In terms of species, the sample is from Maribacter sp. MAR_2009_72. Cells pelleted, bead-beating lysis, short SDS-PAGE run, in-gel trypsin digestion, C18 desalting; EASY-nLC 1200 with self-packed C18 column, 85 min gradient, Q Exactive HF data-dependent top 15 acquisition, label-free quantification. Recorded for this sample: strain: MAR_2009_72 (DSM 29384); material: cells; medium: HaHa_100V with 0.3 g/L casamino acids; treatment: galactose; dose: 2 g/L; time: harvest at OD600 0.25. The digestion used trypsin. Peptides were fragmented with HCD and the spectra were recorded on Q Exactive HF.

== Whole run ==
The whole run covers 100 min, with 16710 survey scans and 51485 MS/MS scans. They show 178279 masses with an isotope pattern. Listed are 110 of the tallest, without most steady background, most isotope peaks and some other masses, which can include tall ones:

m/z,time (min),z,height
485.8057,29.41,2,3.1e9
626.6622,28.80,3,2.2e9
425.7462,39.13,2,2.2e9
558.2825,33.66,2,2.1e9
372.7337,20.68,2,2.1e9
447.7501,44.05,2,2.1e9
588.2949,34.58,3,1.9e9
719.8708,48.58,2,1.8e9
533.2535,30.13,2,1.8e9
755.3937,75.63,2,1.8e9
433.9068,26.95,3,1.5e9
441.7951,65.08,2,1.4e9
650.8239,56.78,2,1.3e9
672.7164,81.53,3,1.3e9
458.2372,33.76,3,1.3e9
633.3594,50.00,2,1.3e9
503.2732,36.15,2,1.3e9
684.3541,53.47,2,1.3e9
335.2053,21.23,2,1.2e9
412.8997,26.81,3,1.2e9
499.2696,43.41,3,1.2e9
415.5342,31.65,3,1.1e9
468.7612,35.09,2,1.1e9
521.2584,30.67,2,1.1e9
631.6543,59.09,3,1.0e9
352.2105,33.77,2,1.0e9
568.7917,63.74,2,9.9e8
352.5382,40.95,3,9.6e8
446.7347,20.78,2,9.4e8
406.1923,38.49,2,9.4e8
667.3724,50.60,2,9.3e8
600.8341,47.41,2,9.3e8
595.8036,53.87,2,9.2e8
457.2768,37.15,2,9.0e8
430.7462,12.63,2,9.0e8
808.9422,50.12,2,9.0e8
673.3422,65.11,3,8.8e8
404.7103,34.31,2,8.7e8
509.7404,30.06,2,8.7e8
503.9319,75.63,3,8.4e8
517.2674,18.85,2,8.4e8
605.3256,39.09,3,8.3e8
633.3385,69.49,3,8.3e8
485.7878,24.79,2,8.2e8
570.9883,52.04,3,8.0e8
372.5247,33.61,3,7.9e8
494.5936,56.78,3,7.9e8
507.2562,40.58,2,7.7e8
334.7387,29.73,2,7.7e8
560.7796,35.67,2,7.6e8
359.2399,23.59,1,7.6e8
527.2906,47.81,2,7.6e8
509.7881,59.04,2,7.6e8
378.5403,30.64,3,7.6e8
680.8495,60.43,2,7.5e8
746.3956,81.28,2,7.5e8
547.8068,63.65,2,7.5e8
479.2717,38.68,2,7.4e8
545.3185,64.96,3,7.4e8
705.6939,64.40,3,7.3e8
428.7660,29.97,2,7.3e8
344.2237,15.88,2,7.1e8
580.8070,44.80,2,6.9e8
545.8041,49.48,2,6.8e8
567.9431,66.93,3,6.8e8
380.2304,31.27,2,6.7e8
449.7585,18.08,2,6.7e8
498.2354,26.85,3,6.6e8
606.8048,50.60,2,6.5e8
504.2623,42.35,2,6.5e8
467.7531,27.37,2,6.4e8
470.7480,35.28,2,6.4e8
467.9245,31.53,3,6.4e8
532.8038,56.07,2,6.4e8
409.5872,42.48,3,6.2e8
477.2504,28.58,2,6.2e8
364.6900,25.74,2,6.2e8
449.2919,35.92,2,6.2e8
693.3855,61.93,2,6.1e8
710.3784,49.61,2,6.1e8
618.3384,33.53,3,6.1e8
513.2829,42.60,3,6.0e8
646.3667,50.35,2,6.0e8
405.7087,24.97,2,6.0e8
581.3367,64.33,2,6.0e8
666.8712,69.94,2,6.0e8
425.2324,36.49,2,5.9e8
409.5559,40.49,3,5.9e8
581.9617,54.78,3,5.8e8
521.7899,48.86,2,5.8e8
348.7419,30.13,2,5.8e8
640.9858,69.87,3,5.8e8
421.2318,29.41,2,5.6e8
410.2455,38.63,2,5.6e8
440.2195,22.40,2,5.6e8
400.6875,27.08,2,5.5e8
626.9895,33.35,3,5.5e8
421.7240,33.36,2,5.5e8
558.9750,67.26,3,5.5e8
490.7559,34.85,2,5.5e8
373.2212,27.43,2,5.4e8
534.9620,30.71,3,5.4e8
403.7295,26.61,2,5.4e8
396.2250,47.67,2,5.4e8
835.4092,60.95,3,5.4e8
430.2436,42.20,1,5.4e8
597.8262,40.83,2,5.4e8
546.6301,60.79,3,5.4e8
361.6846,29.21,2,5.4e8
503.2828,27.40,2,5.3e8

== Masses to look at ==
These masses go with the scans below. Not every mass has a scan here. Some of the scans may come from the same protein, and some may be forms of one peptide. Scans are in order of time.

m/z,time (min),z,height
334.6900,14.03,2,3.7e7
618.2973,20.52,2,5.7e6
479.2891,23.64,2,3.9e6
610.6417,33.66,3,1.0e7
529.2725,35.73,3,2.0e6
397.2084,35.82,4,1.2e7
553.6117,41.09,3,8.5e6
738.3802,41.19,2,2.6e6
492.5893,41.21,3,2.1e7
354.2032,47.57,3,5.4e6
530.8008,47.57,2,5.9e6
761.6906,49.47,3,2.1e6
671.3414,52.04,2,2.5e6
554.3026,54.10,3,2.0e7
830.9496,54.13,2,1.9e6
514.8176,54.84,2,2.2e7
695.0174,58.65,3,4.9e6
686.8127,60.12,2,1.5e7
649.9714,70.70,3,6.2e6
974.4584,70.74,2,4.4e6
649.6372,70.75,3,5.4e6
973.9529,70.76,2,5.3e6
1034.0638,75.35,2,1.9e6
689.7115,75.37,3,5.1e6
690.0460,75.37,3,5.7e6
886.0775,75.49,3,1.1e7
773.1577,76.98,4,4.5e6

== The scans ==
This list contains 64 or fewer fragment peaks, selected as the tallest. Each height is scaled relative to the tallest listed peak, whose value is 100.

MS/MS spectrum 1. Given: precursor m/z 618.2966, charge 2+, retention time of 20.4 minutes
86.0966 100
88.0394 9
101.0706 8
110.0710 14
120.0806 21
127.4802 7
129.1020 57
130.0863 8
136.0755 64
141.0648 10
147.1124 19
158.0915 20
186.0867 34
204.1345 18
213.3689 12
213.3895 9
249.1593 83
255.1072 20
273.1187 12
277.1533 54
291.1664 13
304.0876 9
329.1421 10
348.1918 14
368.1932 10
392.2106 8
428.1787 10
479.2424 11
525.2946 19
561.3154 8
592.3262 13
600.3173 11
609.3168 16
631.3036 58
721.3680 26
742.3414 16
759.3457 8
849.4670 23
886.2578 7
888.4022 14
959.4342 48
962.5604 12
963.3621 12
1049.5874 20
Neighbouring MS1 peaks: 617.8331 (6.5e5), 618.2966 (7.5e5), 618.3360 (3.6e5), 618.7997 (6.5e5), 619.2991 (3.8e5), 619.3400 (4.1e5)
Ions assigned: 204.13 y2 +KG, 631.30 y6, 888.40 y8 +EQ, 959.43 y9 +A, 277.15 b2 +IY, 348.19 b3 +A, 742.34 y7-NH3, 249.16 a2, 329.14 int AEQ, 428.18 int PDNT, 86.10 imm. L/I, 88.04 imm. D, 101.07 imm. Q, 136.08 imm. Y
Potential peptides:
1. IYAEQPDNTKG (prob. 0.60)
Another precursor seems to contribute: NASLKEISTSGK, 2+, precursor 617.84. Ions: 147.11 y1, 186.09 b2, 273.12 b3, 291.17 y3, 392.21 y4, 479.24 y5, 592.33 y6, 721.37 y7, 849.47 y8, 1049.59 y10

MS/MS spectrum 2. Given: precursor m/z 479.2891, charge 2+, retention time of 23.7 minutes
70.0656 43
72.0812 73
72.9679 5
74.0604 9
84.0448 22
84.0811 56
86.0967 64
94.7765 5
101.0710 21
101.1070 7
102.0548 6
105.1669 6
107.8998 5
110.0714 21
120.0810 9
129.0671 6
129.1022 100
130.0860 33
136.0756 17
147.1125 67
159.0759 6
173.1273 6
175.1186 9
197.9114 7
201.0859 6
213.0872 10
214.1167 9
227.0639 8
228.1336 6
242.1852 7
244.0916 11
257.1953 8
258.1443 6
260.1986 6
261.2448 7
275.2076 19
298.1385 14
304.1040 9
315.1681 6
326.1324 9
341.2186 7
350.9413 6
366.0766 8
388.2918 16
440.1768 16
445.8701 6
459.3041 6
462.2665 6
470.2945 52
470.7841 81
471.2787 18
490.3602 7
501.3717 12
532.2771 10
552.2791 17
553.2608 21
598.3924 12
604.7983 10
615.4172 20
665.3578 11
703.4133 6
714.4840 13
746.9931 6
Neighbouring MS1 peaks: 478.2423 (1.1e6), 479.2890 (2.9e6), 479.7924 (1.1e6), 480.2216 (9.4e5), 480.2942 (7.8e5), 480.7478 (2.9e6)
Ions assigned: 147.11 y1 +K, 275.21 y2 +K, 388.29 y3 +L, 501.37 y4 +L, 615.42 y5 +N, 714.48 y6 +V, 244.09 b2 +QD, 129.10 y1-H2O, 130.09 y1-NH3, 257.20 y2-H2O, 598.39 y5-NH3, 227.06 b2-NH3, 326.13 b3-NH3, 440.18 b4-NH3, 552.28 b5-H2O, 553.26 b5-NH3, 665.36 b6-H2O, 101.07 a1, 315.17 a3, 214.12 int VN, 228.13 int NL, 242.19 int LK, 341.22 int NLL, 72.08 imm. V, 84.04 imm. Q-NH3, 84.08 imm. K-NH3, 86.10 imm. L/I, 101.11 imm. K
Potential peptides:
1. QDVNLLKK (prob. 0.99)

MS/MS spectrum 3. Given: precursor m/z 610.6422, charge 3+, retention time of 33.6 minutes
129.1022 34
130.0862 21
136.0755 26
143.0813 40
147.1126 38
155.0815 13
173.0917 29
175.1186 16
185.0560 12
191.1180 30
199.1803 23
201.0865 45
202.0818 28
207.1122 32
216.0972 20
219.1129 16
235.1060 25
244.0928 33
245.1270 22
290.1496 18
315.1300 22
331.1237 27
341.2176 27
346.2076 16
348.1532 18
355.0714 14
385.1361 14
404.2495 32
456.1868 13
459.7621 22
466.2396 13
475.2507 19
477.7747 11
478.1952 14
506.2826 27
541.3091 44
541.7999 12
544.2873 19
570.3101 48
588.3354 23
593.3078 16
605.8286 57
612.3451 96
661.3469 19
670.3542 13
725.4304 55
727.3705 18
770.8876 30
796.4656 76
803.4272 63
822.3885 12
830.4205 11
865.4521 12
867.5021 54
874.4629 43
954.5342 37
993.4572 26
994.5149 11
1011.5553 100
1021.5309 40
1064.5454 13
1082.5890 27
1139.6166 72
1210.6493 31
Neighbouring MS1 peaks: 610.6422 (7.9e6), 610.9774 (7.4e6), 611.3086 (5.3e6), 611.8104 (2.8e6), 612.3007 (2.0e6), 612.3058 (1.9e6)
Ions assigned: 147.11 y1 +K, 404.25 y4 +SAV, 541.31 y5 +H, 612.35 y6 +A, 725.43 y7 +I, 796.47 y8 +A, 867.50 y9 +A, 954.53 y10 +S, 477.77 y10^2+, 1011.56 y11 +G, 506.28 y11^2+, 1082.59 y12 +A, 541.80 y12^2+, 1139.62 y13 +G, 570.31 y13^2+, 1210.65 y14 +A, 605.83 y14^2+, 670.35 y15^2+ +E, 727.37 y16^2+ +N, 770.89 y17^2+ +S, 143.08 b2 +AA, 290.15 b3 +F, 129.10 y1-H2O, 130.09 y1-NH3, 661.35 y15-H2O^2+, 173.09 int EA-CO, 191.12 int AF-CO, 201.09 int EA, 202.08 int SN, 207.11 int FS-CO, 216.10 int AGS, 219.11 int AF, 235.11 int FS, 244.09 int NE, 315.13 int NEA, 331.12 int SNE, 478.20 int FSNE
Potential peptides:
1. AAFSNEAGAGSAAIAHSAVK (prob. 0.99)
Source protein: Alanine or glycine:cation symporter, AGCS family (SAMN05192545_0498, A0ABY0U2H4, Maribacter dokdonensis)

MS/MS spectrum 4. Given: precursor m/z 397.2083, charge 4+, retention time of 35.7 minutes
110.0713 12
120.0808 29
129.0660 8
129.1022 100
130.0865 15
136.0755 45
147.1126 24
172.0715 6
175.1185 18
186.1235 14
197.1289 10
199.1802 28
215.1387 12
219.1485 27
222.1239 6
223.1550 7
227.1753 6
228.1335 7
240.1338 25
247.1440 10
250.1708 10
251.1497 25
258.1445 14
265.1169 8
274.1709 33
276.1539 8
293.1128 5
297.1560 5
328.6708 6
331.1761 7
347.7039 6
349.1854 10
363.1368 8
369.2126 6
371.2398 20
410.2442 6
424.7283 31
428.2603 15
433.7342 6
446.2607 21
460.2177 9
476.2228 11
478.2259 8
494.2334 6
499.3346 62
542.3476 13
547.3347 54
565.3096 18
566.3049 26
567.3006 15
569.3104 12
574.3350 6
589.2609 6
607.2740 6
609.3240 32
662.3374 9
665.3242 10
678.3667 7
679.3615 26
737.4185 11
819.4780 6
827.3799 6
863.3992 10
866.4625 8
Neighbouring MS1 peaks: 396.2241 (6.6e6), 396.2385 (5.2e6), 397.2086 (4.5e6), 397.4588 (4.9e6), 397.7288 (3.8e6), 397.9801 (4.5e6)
Ions assigned: 147.11 y1 +K, 276.15 y2 +E, 446.26 y4 +GL, 609.32 y5 +Y, 737.42 y6 +K, 369.21 y6^2+, 866.46 y7 +E, 433.73 y7^2+, 186.12 b2 +GK, 349.19 b3 +Y, 478.23 b4 +E, 607.27 b5 +E, 129.10 y1-H2O, 130.09 y1-NH3, 258.14 y2-H2O, 424.73 y7-H2O^2+, 331.18 b3-H2O, 460.22 b4-H2O, 589.26 b5-H2O, 136.08 imm. Y
Potential peptides:
1. GKYEEIEKYGLEK (prob. 0.99)
Source protein: Alanine or glycine:cation symporter, AGCS family (SAMN05192545_0498, A0ABY0U2H4, Maribacter dokdonensis)

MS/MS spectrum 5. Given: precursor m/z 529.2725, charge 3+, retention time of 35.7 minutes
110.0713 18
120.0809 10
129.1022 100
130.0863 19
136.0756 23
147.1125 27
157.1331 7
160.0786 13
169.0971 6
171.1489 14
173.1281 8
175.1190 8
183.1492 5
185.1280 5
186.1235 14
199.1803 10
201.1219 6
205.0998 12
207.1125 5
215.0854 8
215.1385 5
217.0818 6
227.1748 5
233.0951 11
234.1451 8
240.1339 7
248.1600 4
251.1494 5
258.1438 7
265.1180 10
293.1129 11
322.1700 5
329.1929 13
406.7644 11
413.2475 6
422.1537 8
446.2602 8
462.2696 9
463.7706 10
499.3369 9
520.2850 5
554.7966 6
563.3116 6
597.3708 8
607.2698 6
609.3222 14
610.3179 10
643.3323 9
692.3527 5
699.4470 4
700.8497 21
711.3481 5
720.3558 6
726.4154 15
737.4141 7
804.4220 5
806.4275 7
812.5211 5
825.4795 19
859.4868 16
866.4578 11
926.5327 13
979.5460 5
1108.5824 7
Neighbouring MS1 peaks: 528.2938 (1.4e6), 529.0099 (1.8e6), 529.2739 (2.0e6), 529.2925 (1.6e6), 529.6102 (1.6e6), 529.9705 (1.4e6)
The same neutral mass as scan 4, in a different charge state and at about the same time. The peaks in common include that scan's b2, b5, y1, y4, y5, y6 and y7.
Ions assigned: 147.11 y1 +K, 446.26 y4 +GLE, 609.32 y5 +Y, 737.41 y6 +K, 866.46 y7 +E, 979.55 y8 +I, 1108.58 y9 +E, 554.80 y9^2+, 700.85 y11^2+ +YE, 186.12 b2 +GK, 607.27 b5 +YEE, 720.36 b6 +I, 129.10 y1-H2O, 130.09 y1-NH3, 258.14 y2-H2O, 610.32 y10-H2O^2+, 169.10 b2-NH3, 711.35 b12-H2O^2+, 422.15 int YEE, 462.27 int KYGL, 136.08 imm. Y
Potential peptides:
1. GKYEEIEKYGLEK (prob. 0.90)
Source protein: Alanine or glycine:cation symporter, AGCS family (SAMN05192545_0498, A0ABY0U2H4, Maribacter dokdonensis)
Another precursor seems to contribute: MTVEHLISK, 2+, precursor 529.29. Ions: 233.10 b2, 234.15 y2, 597.37 y5, 726.42 y6, 825.48 y7, 926.53 y8

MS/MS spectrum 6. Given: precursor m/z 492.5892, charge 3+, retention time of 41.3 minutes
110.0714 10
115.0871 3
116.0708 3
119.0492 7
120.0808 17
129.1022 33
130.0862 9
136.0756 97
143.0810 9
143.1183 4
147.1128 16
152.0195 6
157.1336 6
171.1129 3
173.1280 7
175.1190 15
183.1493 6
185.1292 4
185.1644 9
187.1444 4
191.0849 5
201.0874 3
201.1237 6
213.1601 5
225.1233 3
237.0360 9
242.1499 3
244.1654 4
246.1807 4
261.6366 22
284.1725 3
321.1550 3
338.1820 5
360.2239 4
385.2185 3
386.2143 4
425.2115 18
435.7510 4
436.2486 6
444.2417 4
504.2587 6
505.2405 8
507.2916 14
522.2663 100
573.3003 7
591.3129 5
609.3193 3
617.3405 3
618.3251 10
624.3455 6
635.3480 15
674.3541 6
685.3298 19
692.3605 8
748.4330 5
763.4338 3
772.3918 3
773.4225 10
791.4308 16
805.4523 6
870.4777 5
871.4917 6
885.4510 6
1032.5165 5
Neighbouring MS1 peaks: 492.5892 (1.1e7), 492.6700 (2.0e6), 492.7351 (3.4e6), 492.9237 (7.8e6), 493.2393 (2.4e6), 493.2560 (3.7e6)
Ions assigned: 175.12 y1 +R, 338.18 y2 +Y, 425.21 y3 +S, 522.27 y4 +P, 261.64 y4^2+, 685.33 y5 +Y, 885.45 y7 +TV, 1032.52 y8 +F, 201.12 b2 +LS, 444.24 b4 +DK, 591.31 b5 +F, 692.36 b6 +T, 791.43 b7 +V, 321.16 y2-NH3, 504.26 y4-H2O, 505.24 y4-NH3, 573.30 b5-H2O, 674.35 b6-H2O, 773.42 b7-H2O, 173.13 a2, 763.43 a7, 120.08 imm. F, 136.08 imm. Y
Potential peptides:
1. LSDKFTVYPSYR (prob. 0.99)

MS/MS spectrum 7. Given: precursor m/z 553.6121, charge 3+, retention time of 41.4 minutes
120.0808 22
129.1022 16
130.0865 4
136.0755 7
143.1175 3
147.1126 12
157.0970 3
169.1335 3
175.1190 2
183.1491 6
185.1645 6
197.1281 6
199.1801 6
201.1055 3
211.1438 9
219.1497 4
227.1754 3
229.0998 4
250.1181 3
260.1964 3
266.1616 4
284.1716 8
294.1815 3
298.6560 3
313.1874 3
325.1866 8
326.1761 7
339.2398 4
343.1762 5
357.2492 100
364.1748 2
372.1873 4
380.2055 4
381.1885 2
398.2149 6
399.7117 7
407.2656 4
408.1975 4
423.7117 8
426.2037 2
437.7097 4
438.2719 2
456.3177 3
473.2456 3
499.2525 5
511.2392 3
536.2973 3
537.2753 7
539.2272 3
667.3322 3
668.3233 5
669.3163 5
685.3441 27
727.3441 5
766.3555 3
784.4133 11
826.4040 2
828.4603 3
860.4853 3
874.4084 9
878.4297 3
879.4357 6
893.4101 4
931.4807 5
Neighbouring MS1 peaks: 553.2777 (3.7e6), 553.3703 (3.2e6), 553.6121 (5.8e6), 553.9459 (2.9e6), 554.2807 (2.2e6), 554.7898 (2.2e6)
Ions assigned: 147.11 y1 +K, 860.49 y7, 669.32 b5, 129.10 y1-H2O, 130.09 y1-NH3, 120.08 imm. F, 136.08 imm. Y
Potential peptides:
1. RAYFMESDEILRK isolated at M+1 (prob. 0.35)

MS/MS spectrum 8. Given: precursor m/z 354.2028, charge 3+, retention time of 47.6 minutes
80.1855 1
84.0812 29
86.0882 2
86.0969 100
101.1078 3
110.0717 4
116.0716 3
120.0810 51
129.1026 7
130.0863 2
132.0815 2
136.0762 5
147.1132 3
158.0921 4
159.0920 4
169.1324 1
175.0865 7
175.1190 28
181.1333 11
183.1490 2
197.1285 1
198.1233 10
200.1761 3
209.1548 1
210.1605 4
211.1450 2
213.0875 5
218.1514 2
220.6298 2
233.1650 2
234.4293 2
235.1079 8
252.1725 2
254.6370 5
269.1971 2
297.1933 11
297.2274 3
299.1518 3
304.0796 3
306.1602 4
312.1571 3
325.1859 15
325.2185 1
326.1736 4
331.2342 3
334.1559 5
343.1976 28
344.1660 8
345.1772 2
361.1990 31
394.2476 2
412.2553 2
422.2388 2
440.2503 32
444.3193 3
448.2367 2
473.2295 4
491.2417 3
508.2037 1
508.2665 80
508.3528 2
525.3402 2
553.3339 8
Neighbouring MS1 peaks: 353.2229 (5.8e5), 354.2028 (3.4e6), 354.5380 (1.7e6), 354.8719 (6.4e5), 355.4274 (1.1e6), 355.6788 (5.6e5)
Ions assigned: 175.12 y1 +R, 361.20 y2 +W, 508.27 y3 +F, 254.64 y3^2+, 343.20 b3 +KVD, 440.25 b4 +P, 220.63 b4^2+, 553.33 b5 +L, 158.09 y1-NH3, 491.24 y3-NH3, 210.16 b2-H2O, 211.15 b2-NH3, 325.19 b3-H2O, 326.17 b3-NH3, 422.24 b4-H2O, 101.11 a1, 200.18 a2, 412.26 a4, 525.34 a5, 213.09 int DP, 306.16 int FW-CO, 312.16 int VDP, 334.16 int FW, 84.08 imm. K-NH3, 86.10 imm. L/I, 120.08 imm. F, 159.09 imm. W
Potential peptides:
1. KVDPLFWR (prob. 0.98)

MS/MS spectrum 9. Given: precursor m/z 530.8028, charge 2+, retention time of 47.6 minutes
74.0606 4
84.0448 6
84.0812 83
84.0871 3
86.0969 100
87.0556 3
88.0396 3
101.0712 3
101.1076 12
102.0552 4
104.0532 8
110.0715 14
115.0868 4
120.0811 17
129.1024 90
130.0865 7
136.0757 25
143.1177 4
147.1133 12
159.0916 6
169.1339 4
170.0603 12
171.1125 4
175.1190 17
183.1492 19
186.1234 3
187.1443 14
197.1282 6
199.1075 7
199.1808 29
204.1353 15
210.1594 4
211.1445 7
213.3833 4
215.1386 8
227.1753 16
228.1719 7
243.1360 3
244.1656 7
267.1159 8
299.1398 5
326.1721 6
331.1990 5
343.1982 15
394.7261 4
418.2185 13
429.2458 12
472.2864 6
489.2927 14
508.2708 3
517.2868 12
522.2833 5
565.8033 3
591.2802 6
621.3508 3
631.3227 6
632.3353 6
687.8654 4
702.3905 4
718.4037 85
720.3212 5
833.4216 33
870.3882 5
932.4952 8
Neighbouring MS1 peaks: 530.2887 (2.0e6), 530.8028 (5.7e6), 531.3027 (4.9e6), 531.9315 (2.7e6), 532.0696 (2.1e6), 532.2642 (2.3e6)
The same neutral mass as scan 8, at another charge and at about the same time. The peaks in common include scan 8's b3, y1 and y3.
Ions assigned: 175.12 y1 +R, 508.27 y3 +FW, 621.35 y4 +L, 718.40 y5 +P, 833.42 y6 +D, 932.50 y7 +V, 228.17 b2 +KV, 343.20 b3 +D, 210.16 b2-H2O, 211.14 b2-NH3, 326.17 b3-NH3, 101.11 a1, 522.28 precursor-NH3^2+, 84.08 imm. K-NH3, 86.10 imm. L/I, 88.04 imm. D, 120.08 imm. F, 159.09 imm. W
Potential peptides:
1. KVDPLFWR (prob. 0.99)

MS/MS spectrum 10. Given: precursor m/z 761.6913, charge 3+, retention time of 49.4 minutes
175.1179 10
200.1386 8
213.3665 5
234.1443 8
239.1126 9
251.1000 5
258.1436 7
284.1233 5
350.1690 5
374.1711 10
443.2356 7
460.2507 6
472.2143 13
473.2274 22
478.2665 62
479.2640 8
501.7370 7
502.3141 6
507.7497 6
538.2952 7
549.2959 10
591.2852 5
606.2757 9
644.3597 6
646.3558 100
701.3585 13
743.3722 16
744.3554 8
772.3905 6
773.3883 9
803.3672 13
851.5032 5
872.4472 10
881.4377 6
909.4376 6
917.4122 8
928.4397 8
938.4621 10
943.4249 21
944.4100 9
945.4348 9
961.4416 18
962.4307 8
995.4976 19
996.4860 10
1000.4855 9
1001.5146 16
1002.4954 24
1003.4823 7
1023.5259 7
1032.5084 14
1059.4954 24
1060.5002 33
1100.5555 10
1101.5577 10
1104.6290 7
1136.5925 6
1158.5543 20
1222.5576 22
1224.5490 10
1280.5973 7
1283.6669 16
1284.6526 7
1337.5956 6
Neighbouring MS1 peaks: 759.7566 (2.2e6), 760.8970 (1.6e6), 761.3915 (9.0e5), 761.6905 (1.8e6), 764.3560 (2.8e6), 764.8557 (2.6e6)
Ions assigned: 175.12 y1 +R, 538.30 y4 +YLS, 701.36 y5 +Y, 945.43 y7 +PM[Oxidation], 473.23 y7^2+, 501.74 y8^2+ +G, 1059.50 y9 +G, 1222.56 y10 +Y, 591.29 b5, 803.37 b7 +PD, 961.44 b9 +GT, 1060.50 b10 +V, 1280.60 b12 +YG, 1337.60 b13 +G, 938.46 y8-CH4SO, 1158.55 y10-CH4SO, 943.42 b9-H2O, 944.41 b9-NH3, 472.21 b9-H2O^2+, 1032.51 a10, 258.14 int GTV
Potential peptides:
1. YRDVGPDGTVYGGPM[Oxidation]YYLSR isolated at M+1 (prob. 0.99)
Source protein: Alanine or glycine:cation symporter, AGCS family (SAMN05192545_0498, A0ABY0U2H4, Maribacter dokdonensis)

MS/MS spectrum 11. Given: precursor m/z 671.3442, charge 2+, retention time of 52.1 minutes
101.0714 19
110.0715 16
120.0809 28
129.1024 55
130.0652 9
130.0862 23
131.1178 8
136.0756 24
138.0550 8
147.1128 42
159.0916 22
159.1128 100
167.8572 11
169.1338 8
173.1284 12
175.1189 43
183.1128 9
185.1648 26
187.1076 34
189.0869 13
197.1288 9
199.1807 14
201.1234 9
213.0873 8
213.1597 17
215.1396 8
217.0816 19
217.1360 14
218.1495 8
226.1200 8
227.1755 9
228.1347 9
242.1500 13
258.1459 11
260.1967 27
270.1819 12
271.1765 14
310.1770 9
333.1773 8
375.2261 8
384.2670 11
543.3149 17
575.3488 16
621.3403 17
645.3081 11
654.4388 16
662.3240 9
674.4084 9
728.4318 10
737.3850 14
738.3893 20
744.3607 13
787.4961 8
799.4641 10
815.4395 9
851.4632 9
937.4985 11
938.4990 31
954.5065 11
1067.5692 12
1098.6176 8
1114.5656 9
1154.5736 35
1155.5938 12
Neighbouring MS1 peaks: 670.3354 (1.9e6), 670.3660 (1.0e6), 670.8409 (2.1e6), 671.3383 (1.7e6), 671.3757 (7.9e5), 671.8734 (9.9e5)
Ions assigned: 147.11 y1 +K, 260.20 y2 +L, 737.39 y6, 937.50 y8 +SL, 187.11 b2 +SV, 129.10 y1-H2O, 130.09 y1-NH3, 159.11 a2, 120.08 imm. F, 738.39 y6 iso1, 938.50 y8 iso1
Potential peptides:
1. SVSESLSNEFLK isolated at M+2 (prob. 0.80)

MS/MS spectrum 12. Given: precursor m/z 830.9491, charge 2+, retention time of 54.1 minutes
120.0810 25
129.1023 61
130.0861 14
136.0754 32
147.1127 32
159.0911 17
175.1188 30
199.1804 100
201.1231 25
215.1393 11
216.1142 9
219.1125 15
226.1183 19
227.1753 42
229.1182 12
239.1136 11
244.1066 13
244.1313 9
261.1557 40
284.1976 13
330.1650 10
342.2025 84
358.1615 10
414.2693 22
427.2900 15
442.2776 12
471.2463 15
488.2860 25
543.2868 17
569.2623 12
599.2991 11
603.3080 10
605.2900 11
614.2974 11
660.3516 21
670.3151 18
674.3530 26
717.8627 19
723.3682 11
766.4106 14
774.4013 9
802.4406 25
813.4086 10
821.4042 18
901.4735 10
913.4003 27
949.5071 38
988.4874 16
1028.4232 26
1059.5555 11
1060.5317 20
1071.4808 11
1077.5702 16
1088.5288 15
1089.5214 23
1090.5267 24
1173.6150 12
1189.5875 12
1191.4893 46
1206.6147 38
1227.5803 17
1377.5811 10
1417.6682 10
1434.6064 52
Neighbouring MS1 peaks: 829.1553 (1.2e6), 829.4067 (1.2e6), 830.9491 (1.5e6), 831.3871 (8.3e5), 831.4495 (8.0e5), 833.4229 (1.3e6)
Ions assigned: 147.11 y1 +K, 261.16 y2 +N, 488.29 y4 +NL, 603.31 y5 +D, 674.35 y6 +A, 802.44 y7 +K, 949.51 y8 +F, 1077.57 y9 +Q, 1206.61 y10 +E, 660.35 y11^2+ +I, 717.86 y12^2+ +D, 774.40 y13^2+ +L, 227.18 b2 +IL, 342.20 b3 +D, 1173.62 b10, 129.10 y1-H2O, 130.09 y1-NH3, 244.13 y2-NH3, 1059.56 y9-H2O, 1060.53 y9-NH3, 1189.59 y10-NH3, 199.18 a2, 201.12 int LD-CO, 229.12 int LD, 358.16 int DIE, 471.25 int LDIE, 120.08 imm. F
Potential peptides:
1. ILDIEQFKADNLNK (prob. 0.99)
Another precursor seems to contribute: IIGWYDNETGYSSR, 2+, precursor 830.89. Ions: 175.12 y1, 284.20 b3, 670.32 y6, 913.40 y8, 1028.42 y9, 1191.49 y10

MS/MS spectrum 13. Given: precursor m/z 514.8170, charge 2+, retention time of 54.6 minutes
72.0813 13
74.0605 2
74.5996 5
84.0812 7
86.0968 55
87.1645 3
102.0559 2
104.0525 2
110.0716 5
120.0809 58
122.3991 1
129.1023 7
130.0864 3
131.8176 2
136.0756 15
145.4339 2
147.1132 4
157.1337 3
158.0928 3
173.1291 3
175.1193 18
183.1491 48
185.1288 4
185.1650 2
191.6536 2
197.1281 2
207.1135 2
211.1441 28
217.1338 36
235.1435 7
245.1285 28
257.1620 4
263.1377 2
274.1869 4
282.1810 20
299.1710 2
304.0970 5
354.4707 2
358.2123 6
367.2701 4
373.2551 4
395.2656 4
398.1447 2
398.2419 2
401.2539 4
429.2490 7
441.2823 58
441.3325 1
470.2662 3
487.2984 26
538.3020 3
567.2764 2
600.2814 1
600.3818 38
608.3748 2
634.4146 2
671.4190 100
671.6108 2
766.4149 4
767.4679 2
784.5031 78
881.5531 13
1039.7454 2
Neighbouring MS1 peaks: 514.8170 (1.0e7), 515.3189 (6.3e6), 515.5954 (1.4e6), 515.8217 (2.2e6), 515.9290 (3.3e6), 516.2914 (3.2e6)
Ions assigned: 175.12 y1 +R, 274.19 y2 +V, 373.26 y3 +V, 487.30 y4 +N, 600.38 y5 +I, 671.42 y6 +A, 784.50 y7 +L, 881.55 y8 +P, 441.28 y8^2+, 245.13 b2 +FP, 358.21 b3 +L, 429.25 b4 +A, 158.09 y1-NH3, 257.16 y2-NH3, 217.13 a2, 401.25 a4, 157.13 int LA-CO, 183.15 int PL-CO, 185.13 int LA, 211.14 int PL, 282.18 int PLA, 299.17 int AIN, 395.27 int PLAI, 398.24 int AINV, 608.37 int PLAINV, 72.08 imm. V, 86.10 imm. L/I, 120.08 imm. F
Potential peptides:
1. FPLAINVVR (prob. 0.99)
Source protein: Alanine or glycine:cation symporter, AGCS family (SAMN05192545_0498, A0ABY0U2H4, Maribacter dokdonensis)

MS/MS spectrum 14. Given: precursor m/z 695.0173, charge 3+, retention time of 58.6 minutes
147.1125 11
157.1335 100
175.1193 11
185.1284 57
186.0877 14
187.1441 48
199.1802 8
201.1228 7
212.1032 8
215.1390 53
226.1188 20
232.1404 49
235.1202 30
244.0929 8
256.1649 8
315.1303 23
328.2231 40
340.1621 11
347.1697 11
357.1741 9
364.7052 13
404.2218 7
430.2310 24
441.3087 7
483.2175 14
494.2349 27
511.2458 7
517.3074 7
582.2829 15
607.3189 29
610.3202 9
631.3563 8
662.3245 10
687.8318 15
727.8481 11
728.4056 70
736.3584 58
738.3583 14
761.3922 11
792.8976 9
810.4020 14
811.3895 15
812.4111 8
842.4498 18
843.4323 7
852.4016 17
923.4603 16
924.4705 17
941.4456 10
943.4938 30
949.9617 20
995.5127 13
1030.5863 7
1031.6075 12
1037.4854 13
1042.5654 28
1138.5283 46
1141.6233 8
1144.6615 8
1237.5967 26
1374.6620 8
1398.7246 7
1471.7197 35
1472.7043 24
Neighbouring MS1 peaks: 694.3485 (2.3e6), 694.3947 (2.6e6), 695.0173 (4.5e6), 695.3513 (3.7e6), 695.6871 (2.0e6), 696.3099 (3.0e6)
Ions assigned: 175.12 y1 +R, 232.14 y2 +G, 347.17 y3 +D, 494.23 y4 +F, 607.32 y5 +L, 738.36 y6 +M, 852.40 y7 +N, 1037.49 y9 +NA, 1138.53 y10 +T, 1237.60 y11 +V, 1374.66 y12 +H, 687.83 y12^2+, 1471.72 y13 +P, 736.36 y13^2+, 792.90 y14^2+ +L, 949.96 y17^2+ +ANE, 185.13 b2 +AL, 256.16 b3 +A, 727.85 y13-NH3^2+, 941.45 y17-NH3^2+, 157.13 a2, 186.09 int AN, 201.12 int VT, 235.12 int PH, 244.09 int NE, 315.13 int ANE, 357.17 int NEL
Potential peptides:
1. ALANELPHVTNANMLFDGR (prob. 0.99)

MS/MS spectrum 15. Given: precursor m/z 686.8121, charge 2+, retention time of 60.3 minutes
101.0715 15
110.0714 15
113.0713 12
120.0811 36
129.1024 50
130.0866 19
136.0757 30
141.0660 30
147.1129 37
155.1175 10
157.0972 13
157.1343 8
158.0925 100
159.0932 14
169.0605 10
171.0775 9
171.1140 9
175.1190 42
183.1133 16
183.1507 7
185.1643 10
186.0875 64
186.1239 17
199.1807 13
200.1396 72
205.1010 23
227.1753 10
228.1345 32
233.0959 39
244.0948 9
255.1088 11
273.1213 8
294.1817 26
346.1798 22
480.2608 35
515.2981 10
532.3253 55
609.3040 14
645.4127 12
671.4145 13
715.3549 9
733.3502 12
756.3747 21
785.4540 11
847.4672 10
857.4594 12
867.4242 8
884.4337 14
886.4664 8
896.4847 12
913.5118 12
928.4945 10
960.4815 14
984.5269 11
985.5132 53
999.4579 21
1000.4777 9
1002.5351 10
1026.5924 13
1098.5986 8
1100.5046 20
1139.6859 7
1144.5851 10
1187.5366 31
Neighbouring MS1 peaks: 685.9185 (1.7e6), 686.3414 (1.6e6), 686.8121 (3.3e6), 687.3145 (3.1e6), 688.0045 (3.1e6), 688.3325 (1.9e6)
Ions assigned: 147.11 y1 +K, 294.18 y2 +F, 480.26 y3 +W, 609.30 y4 +E, 756.37 y5 +F, 884.43 y6 +Q, 999.46 y7 +D, 1100.50 y8 +T, 1187.54 y9 +S, 186.09 b2 +NA, 273.12 b3 +S, 129.10 y1-H2O, 130.09 y1-NH3, 169.06 b2-NH3, 255.11 b3-H2O, 158.09 a2, 101.07 imm. Q, 120.08 imm. F, 159.09 imm. W
Potential peptides:
1. NASTDQFEWFK (prob. 0.99)

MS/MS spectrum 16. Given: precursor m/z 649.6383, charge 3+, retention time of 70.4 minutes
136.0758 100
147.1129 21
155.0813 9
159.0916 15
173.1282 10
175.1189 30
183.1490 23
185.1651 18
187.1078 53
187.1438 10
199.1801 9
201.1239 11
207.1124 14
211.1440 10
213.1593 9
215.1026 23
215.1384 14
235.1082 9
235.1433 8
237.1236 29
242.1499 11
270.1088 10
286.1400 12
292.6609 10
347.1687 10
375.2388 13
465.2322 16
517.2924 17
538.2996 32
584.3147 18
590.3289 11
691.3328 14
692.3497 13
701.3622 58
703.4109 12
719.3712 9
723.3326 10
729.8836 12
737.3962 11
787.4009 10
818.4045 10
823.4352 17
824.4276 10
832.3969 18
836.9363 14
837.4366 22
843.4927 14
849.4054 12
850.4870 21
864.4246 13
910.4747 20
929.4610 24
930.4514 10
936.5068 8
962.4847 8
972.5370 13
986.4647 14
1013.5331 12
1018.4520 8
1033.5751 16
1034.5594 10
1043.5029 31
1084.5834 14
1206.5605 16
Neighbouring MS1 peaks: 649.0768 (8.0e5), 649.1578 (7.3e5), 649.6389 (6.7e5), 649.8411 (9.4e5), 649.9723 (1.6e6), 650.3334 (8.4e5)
Ions assigned: 175.12 y1 +R, 375.24 y3 +LS, 538.30 y4 +Y, 701.36 y5 +Y, 832.40 y6 +M, 929.46 y7 +P, 465.23 y7^2+, 986.46 y8 +G, 1043.50 y9 +G, 1206.56 y10 +Y, 215.10 b2 +DV, 1018.45 b11, 723.33 b8-H2O, 187.11 a2, 155.08 int GP, 173.13 int TV-CO, 201.12 int TV, 270.11 int GPD, 136.08 imm. Y
Potential peptides:
1. DVGPDGTVYGGPMYYLSR (prob. 0.99)
Source protein: Alanine or glycine:cation symporter, AGCS family (SAMN05192545_0498, A0ABY0U2H4, Maribacter dokdonensis)

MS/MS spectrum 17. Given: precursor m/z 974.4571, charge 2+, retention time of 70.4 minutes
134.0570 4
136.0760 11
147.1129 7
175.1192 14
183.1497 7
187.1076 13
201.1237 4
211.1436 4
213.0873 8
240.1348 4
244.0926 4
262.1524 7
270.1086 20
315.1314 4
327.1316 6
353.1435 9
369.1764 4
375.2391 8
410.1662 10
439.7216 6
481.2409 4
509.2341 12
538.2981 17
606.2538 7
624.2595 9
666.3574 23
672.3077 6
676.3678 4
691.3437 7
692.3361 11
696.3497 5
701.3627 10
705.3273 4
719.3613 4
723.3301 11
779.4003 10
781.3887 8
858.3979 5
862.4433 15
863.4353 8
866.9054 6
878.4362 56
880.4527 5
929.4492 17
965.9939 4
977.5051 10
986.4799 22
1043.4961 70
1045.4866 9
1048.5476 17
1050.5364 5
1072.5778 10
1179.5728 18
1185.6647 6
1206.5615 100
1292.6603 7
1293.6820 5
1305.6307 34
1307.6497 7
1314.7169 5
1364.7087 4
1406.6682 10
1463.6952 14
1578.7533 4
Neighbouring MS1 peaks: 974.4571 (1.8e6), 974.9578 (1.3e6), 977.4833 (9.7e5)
Ions assigned: 175.12 y1 +R, 262.15 y2 +S, 375.24 y3 +L, 538.30 y4 +Y, 701.36 y5 +Y, 929.45 y7 +PM, 986.48 y8 +G, 1043.50 y9 +G, 1206.56 y10 +Y, 1305.63 y11 +V, 1406.67 y12 +T, 1463.70 y13 +G, 866.91 y16^2+ +GPD, 369.18 b4, 858.40 y16-NH3^2+, 624.26 b7-H2O, 723.33 b8-H2O, 187.11 a2, 201.12 int TV, 213.09 int PD, 270.11 int GPD, 327.13 int YY, 136.08 imm. Y
Potential peptides:
1. DVGPDGTVYGGPMYYLSR isolated at M+1 (prob. 0.99)
Source protein: Alanine or glycine:cation symporter, AGCS family (SAMN05192545_0498, A0ABY0U2H4, Maribacter dokdonensis)

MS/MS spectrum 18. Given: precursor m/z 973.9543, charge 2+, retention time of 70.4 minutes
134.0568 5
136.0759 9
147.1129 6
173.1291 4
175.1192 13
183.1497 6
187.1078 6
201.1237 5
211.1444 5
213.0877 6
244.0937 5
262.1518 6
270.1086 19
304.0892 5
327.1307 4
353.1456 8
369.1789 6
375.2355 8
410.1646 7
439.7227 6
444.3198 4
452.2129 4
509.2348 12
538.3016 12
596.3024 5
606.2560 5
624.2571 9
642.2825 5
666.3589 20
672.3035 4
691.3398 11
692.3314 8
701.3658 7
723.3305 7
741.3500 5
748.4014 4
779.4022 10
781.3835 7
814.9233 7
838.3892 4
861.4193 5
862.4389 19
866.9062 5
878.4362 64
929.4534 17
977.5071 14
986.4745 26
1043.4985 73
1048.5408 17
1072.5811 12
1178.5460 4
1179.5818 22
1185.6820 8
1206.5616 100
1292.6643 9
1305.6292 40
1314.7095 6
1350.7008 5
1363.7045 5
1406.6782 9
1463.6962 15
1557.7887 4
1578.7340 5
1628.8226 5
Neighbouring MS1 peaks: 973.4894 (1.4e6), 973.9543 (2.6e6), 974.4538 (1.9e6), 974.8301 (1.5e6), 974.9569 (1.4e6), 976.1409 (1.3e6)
The same neutral mass as scan 16, at another charge and at about the same time. Recurring here: that scan's y1, y3, y4, y5, y7, y8, y9 and y10.
Ions assigned: 175.12 y1 +R, 262.15 y2 +S, 375.24 y3 +L, 538.30 y4 +Y, 701.37 y5 +Y, 929.45 y7 +PM, 986.47 y8 +G, 1043.50 y9 +G, 1206.56 y10 +Y, 1305.63 y11 +V, 1406.68 y12 +T, 1463.70 y13 +G, 1578.73 y14 +D, 838.39 y15^2+ +P, 866.91 y16^2+ +G, 369.18 b4, 642.28 b7 +DGT, 741.35 b8 +V, 624.26 b7-H2O, 723.33 b8-H2O, 187.11 a2, 173.13 int TV-CO, 201.12 int TV, 213.09 int PD, 270.11 int GPD, 327.13 int GPDG, 136.08 imm. Y
Potential peptides:
1. DVGPDGTVYGGPMYYLSR (prob. 0.99)
Source protein: Alanine or glycine:cation symporter, AGCS family (SAMN05192545_0498, A0ABY0U2H4, Maribacter dokdonensis)
Another precursor seems to contribute: TFRETLNPILENEAIMAVPDQYSIR, 3+, precursor 974.17. Ions: 666.36 y5, 748.40 b6, 781.38 y6, 862.44 b7, 878.44 y7, 977.51 y8, 1048.54 y9, 1072.58 b9, 1179.58 y10, 1292.66 y11, 1314.71 b11, 1363.70 y12, 1557.79 b13, 1628.82 b14

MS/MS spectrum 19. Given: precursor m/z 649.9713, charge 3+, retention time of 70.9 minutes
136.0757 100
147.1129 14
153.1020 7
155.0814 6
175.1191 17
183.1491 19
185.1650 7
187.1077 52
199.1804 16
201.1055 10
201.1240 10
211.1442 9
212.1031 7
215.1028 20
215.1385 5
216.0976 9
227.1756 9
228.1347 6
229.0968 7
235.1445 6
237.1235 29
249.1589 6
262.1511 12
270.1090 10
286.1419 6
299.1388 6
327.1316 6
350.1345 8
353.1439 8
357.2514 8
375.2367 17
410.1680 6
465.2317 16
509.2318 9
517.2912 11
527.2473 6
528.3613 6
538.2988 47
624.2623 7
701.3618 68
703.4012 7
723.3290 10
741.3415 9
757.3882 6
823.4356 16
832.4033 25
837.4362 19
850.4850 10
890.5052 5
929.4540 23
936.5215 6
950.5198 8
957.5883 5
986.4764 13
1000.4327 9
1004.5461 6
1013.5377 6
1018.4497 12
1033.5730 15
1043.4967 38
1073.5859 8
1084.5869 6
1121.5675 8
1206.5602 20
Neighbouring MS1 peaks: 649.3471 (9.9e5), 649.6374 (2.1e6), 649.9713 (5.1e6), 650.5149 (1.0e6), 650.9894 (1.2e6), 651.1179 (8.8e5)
Ions assigned: 175.12 y1 +R, 262.15 y2 +S, 375.24 y3 +L, 538.30 y4 +Y, 701.36 y5 +Y, 832.40 y6 +M, 929.45 y7 +P, 465.23 y7^2+, 986.48 y8 +G, 1043.50 y9 +G, 1206.56 y10 +Y, 215.10 b2 +DV, 741.34 b8, 1018.45 b11 +YGG, 624.26 b7-H2O, 723.33 b8-H2O, 1000.43 b11-H2O, 187.11 a2, 155.08 int GP, 201.12 int TV, 212.10 int GGP, 270.11 int GPD, 299.14 int YY-CO, 327.13 int YY, 527.25 int YYLS, 136.08 imm. Y
Potential peptides:
1. DVGPDGTVYGGPMYYLSR isolated at M+1 (prob. 0.99)
Source protein: Alanine or glycine:cation symporter, AGCS family (SAMN05192545_0498, A0ABY0U2H4, Maribacter dokdonensis)

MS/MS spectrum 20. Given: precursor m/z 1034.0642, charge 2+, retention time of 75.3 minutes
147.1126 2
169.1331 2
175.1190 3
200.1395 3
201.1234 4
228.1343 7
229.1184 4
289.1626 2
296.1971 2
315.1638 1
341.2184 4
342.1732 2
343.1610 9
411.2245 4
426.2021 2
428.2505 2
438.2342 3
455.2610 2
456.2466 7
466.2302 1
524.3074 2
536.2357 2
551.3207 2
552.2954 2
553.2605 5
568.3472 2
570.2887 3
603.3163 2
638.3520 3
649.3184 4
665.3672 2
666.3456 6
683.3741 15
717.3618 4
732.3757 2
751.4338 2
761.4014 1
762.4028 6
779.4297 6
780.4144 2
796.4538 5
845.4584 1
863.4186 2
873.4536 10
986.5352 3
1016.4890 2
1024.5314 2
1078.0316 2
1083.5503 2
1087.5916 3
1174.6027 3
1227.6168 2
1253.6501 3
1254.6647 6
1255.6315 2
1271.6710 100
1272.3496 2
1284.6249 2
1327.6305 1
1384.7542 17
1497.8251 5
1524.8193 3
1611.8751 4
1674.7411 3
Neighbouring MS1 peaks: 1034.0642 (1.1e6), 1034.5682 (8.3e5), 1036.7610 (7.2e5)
Ions assigned: 175.12 y1 +R, 289.16 y2 +N, 603.32 y5 +SNI, 717.36 y6 +N, 873.45 y8 +GV, 986.54 y9 +I, 1087.59 y10 +T, 1174.60 y11 +S, 1271.67 y12 +P, 1384.75 y13 +L, 1497.83 y14 +L, 1611.88 y15 +N, 229.12 b2 +DL, 343.16 b3 +N, 456.25 b4 +L, 570.29 b5 +N, 683.37 b6 +L, 796.45 b7 +L, 1253.65 y12-H2O, 1254.66 y12-NH3, 438.23 b4-H2O, 553.26 b5-NH3, 665.37 b6-H2O, 666.35 b6-NH3, 779.43 b7-NH3, 201.12 a2, 315.16 a3, 428.25 a4, 200.14 int LN-CO, 228.13 int LN, 341.22 int LNL, 455.26 int LNLN
Potential peptides:
1. DLNLNLLPSTIGVNSNINR (prob. 0.99)

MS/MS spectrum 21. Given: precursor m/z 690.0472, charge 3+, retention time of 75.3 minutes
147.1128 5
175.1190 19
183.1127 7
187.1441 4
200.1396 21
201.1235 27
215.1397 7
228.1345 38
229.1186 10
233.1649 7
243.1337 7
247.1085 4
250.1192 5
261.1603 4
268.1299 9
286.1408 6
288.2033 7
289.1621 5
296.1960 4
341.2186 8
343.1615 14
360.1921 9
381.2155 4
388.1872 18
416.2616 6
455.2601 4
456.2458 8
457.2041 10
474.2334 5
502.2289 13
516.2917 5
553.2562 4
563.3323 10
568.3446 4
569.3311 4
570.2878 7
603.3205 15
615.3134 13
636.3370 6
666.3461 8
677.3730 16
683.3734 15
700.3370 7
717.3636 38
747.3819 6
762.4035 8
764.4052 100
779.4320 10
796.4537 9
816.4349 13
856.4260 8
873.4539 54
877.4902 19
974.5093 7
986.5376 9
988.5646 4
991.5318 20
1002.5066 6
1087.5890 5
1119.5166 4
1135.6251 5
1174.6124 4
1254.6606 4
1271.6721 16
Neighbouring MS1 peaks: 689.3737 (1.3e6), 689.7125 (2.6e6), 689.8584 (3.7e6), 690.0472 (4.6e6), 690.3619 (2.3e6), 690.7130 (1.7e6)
Ions assigned: 175.12 y1 +R, 289.16 y2 +N, 516.29 y4 +NI, 603.32 y5 +S, 717.36 y6 +N, 816.43 y7 +V, 873.45 y8 +G, 986.54 y9 +I, 1087.59 y10 +T, 1174.61 y11 +S, 1271.67 y12 +P, 636.34 y12^2+, 229.12 b2 +DL, 343.16 b3 +N, 456.25 b4 +L, 570.29 b5 +N, 683.37 b6 +L, 796.45 b7 +L, 700.34 y6-NH3, 856.43 y8-NH3, 553.26 b5-NH3, 666.35 b6-NH3, 779.43 b7-NH3, 201.12 a2, 187.14 int TI-CO, 200.14 int LN-CO, 215.14 int TI, 228.13 int LN, 268.13 int PST-H2O, 286.14 int PST, 341.22 int LNL, 455.26 int LNLN
Potential peptides:
1. DLNLNLLPSTIGVNSNINR isolated at M+1 (prob. 0.99)

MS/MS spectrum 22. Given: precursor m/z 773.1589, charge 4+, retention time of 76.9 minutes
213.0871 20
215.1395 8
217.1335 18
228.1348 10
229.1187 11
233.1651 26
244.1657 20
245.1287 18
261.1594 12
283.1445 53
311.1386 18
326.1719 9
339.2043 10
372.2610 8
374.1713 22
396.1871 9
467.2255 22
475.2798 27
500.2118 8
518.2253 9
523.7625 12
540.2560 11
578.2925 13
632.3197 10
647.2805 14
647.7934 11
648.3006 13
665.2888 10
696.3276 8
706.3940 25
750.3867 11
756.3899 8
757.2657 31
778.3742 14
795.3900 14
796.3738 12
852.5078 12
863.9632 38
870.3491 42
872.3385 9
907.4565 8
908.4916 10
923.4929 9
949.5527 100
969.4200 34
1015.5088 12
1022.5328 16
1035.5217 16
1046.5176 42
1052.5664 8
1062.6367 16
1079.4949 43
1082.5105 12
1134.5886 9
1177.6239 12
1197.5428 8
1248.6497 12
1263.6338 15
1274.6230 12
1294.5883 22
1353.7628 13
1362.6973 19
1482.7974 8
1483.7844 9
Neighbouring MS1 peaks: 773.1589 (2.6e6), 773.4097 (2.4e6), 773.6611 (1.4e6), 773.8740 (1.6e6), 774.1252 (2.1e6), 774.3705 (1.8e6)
Ions assigned: 244.17 y2 +PK, 372.26 y3 +K, 852.51 y7, 949.55 y8 +P, 475.28 y8^2+, 1062.64 y9 +L, 1353.76 y12 +GSF, 1482.80 y13 +E, 863.96 y15^2+ +PF, 311.14 b2 +YF, 907.46 b7, 1035.52 b8 +Q, 1134.59 b9 +V, 1263.63 b10 +E, 632.32 b10^2+, 1362.70 b11 +V, 795.39 b13-NH3^2+, 283.14 a2, 326.17 int EVP, 339.20 int PIQ, 374.17 int PFE, 518.23 int PFEGS, 706.39 int PGYLFK
Potential peptides:
1. YFEEKPIQVEVPFEGSFLPGYLFKPK isolated at M+1 (prob. 0.99)

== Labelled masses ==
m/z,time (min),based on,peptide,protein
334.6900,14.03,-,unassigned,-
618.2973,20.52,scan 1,IYAEQPDNTKG (uncertain),-
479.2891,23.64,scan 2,QDVNLLKK,-
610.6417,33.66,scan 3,AAFSNEAGAGSAAIAHSAVK,"Alanine or glycine:cation symporter, AGCS family (A0ABY0U2H4)"
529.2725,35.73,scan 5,GKYEEIEKYGLEK,"Alanine or glycine:cation symporter, AGCS family (A0ABY0U2H4)"
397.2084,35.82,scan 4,GKYEEIEKYGLEK,"Alanine or glycine:cation symporter, AGCS family (A0ABY0U2H4)"
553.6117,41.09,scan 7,RAYFMESDEILRK isolated at M+1 (only a guess),-
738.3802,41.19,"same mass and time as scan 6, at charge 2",LSDKFTVYPSYR,-
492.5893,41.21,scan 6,LSDKFTVYPSYR,-
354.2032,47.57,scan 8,KVDPLFWR,-
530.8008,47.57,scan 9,KVDPLFWR,-
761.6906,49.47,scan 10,YRDVGPDGTVYGGPM[Oxidation]YYLSR isolated at M+1,"Alanine or glycine:cation symporter, AGCS family (A0ABY0U2H4)"
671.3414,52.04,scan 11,SVSESLSNEFLK isolated at M+2 (uncertain),-
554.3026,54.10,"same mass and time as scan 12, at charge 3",ILDIEQFKADNLNK,-
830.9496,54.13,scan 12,ILDIEQFKADNLNK,-
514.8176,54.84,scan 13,FPLAINVVR,"Alanine or glycine:cation symporter, AGCS family (A0ABY0U2H4)"
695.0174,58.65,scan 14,ALANELPHVTNANMLFDGR,-
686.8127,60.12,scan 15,NASTDQFEWFK,-
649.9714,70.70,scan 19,DVGPDGTVYGGPMYYLSR isolated at M+1,"Alanine or glycine:cation symporter, AGCS family (A0ABY0U2H4)"
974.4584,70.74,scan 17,DVGPDGTVYGGPMYYLSR isolated at M+1,"Alanine or glycine:cation symporter, AGCS family (A0ABY0U2H4)"
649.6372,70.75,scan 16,DVGPDGTVYGGPMYYLSR,"Alanine or glycine:cation symporter, AGCS family (A0ABY0U2H4)"
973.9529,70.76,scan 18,DVGPDGTVYGGPMYYLSR,"Alanine or glycine:cation symporter, AGCS family (A0ABY0U2H4)"
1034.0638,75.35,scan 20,DLNLNLLPSTIGVNSNINR,-
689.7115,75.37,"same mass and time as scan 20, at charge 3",DLNLNLLPSTIGVNSNINR,-
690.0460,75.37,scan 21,DLNLNLLPSTIGVNSNINR isolated at M+1,-
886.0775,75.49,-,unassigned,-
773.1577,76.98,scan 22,YFEEKPIQVEVPFEGSFLPGYLFKPK isolated at M+1,-

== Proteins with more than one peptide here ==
- Scans 3, 4, 5, 10, 13, 16, 17, 18 and 19: 5 peptides of Alanine or glycine:cation symporter, AGCS family (SAMN05192545_0498, A0ABY0U2H4, Maribacter dokdonensis). These scans cover residues 80-101, 183-202 and 340-359 of its 536 residues.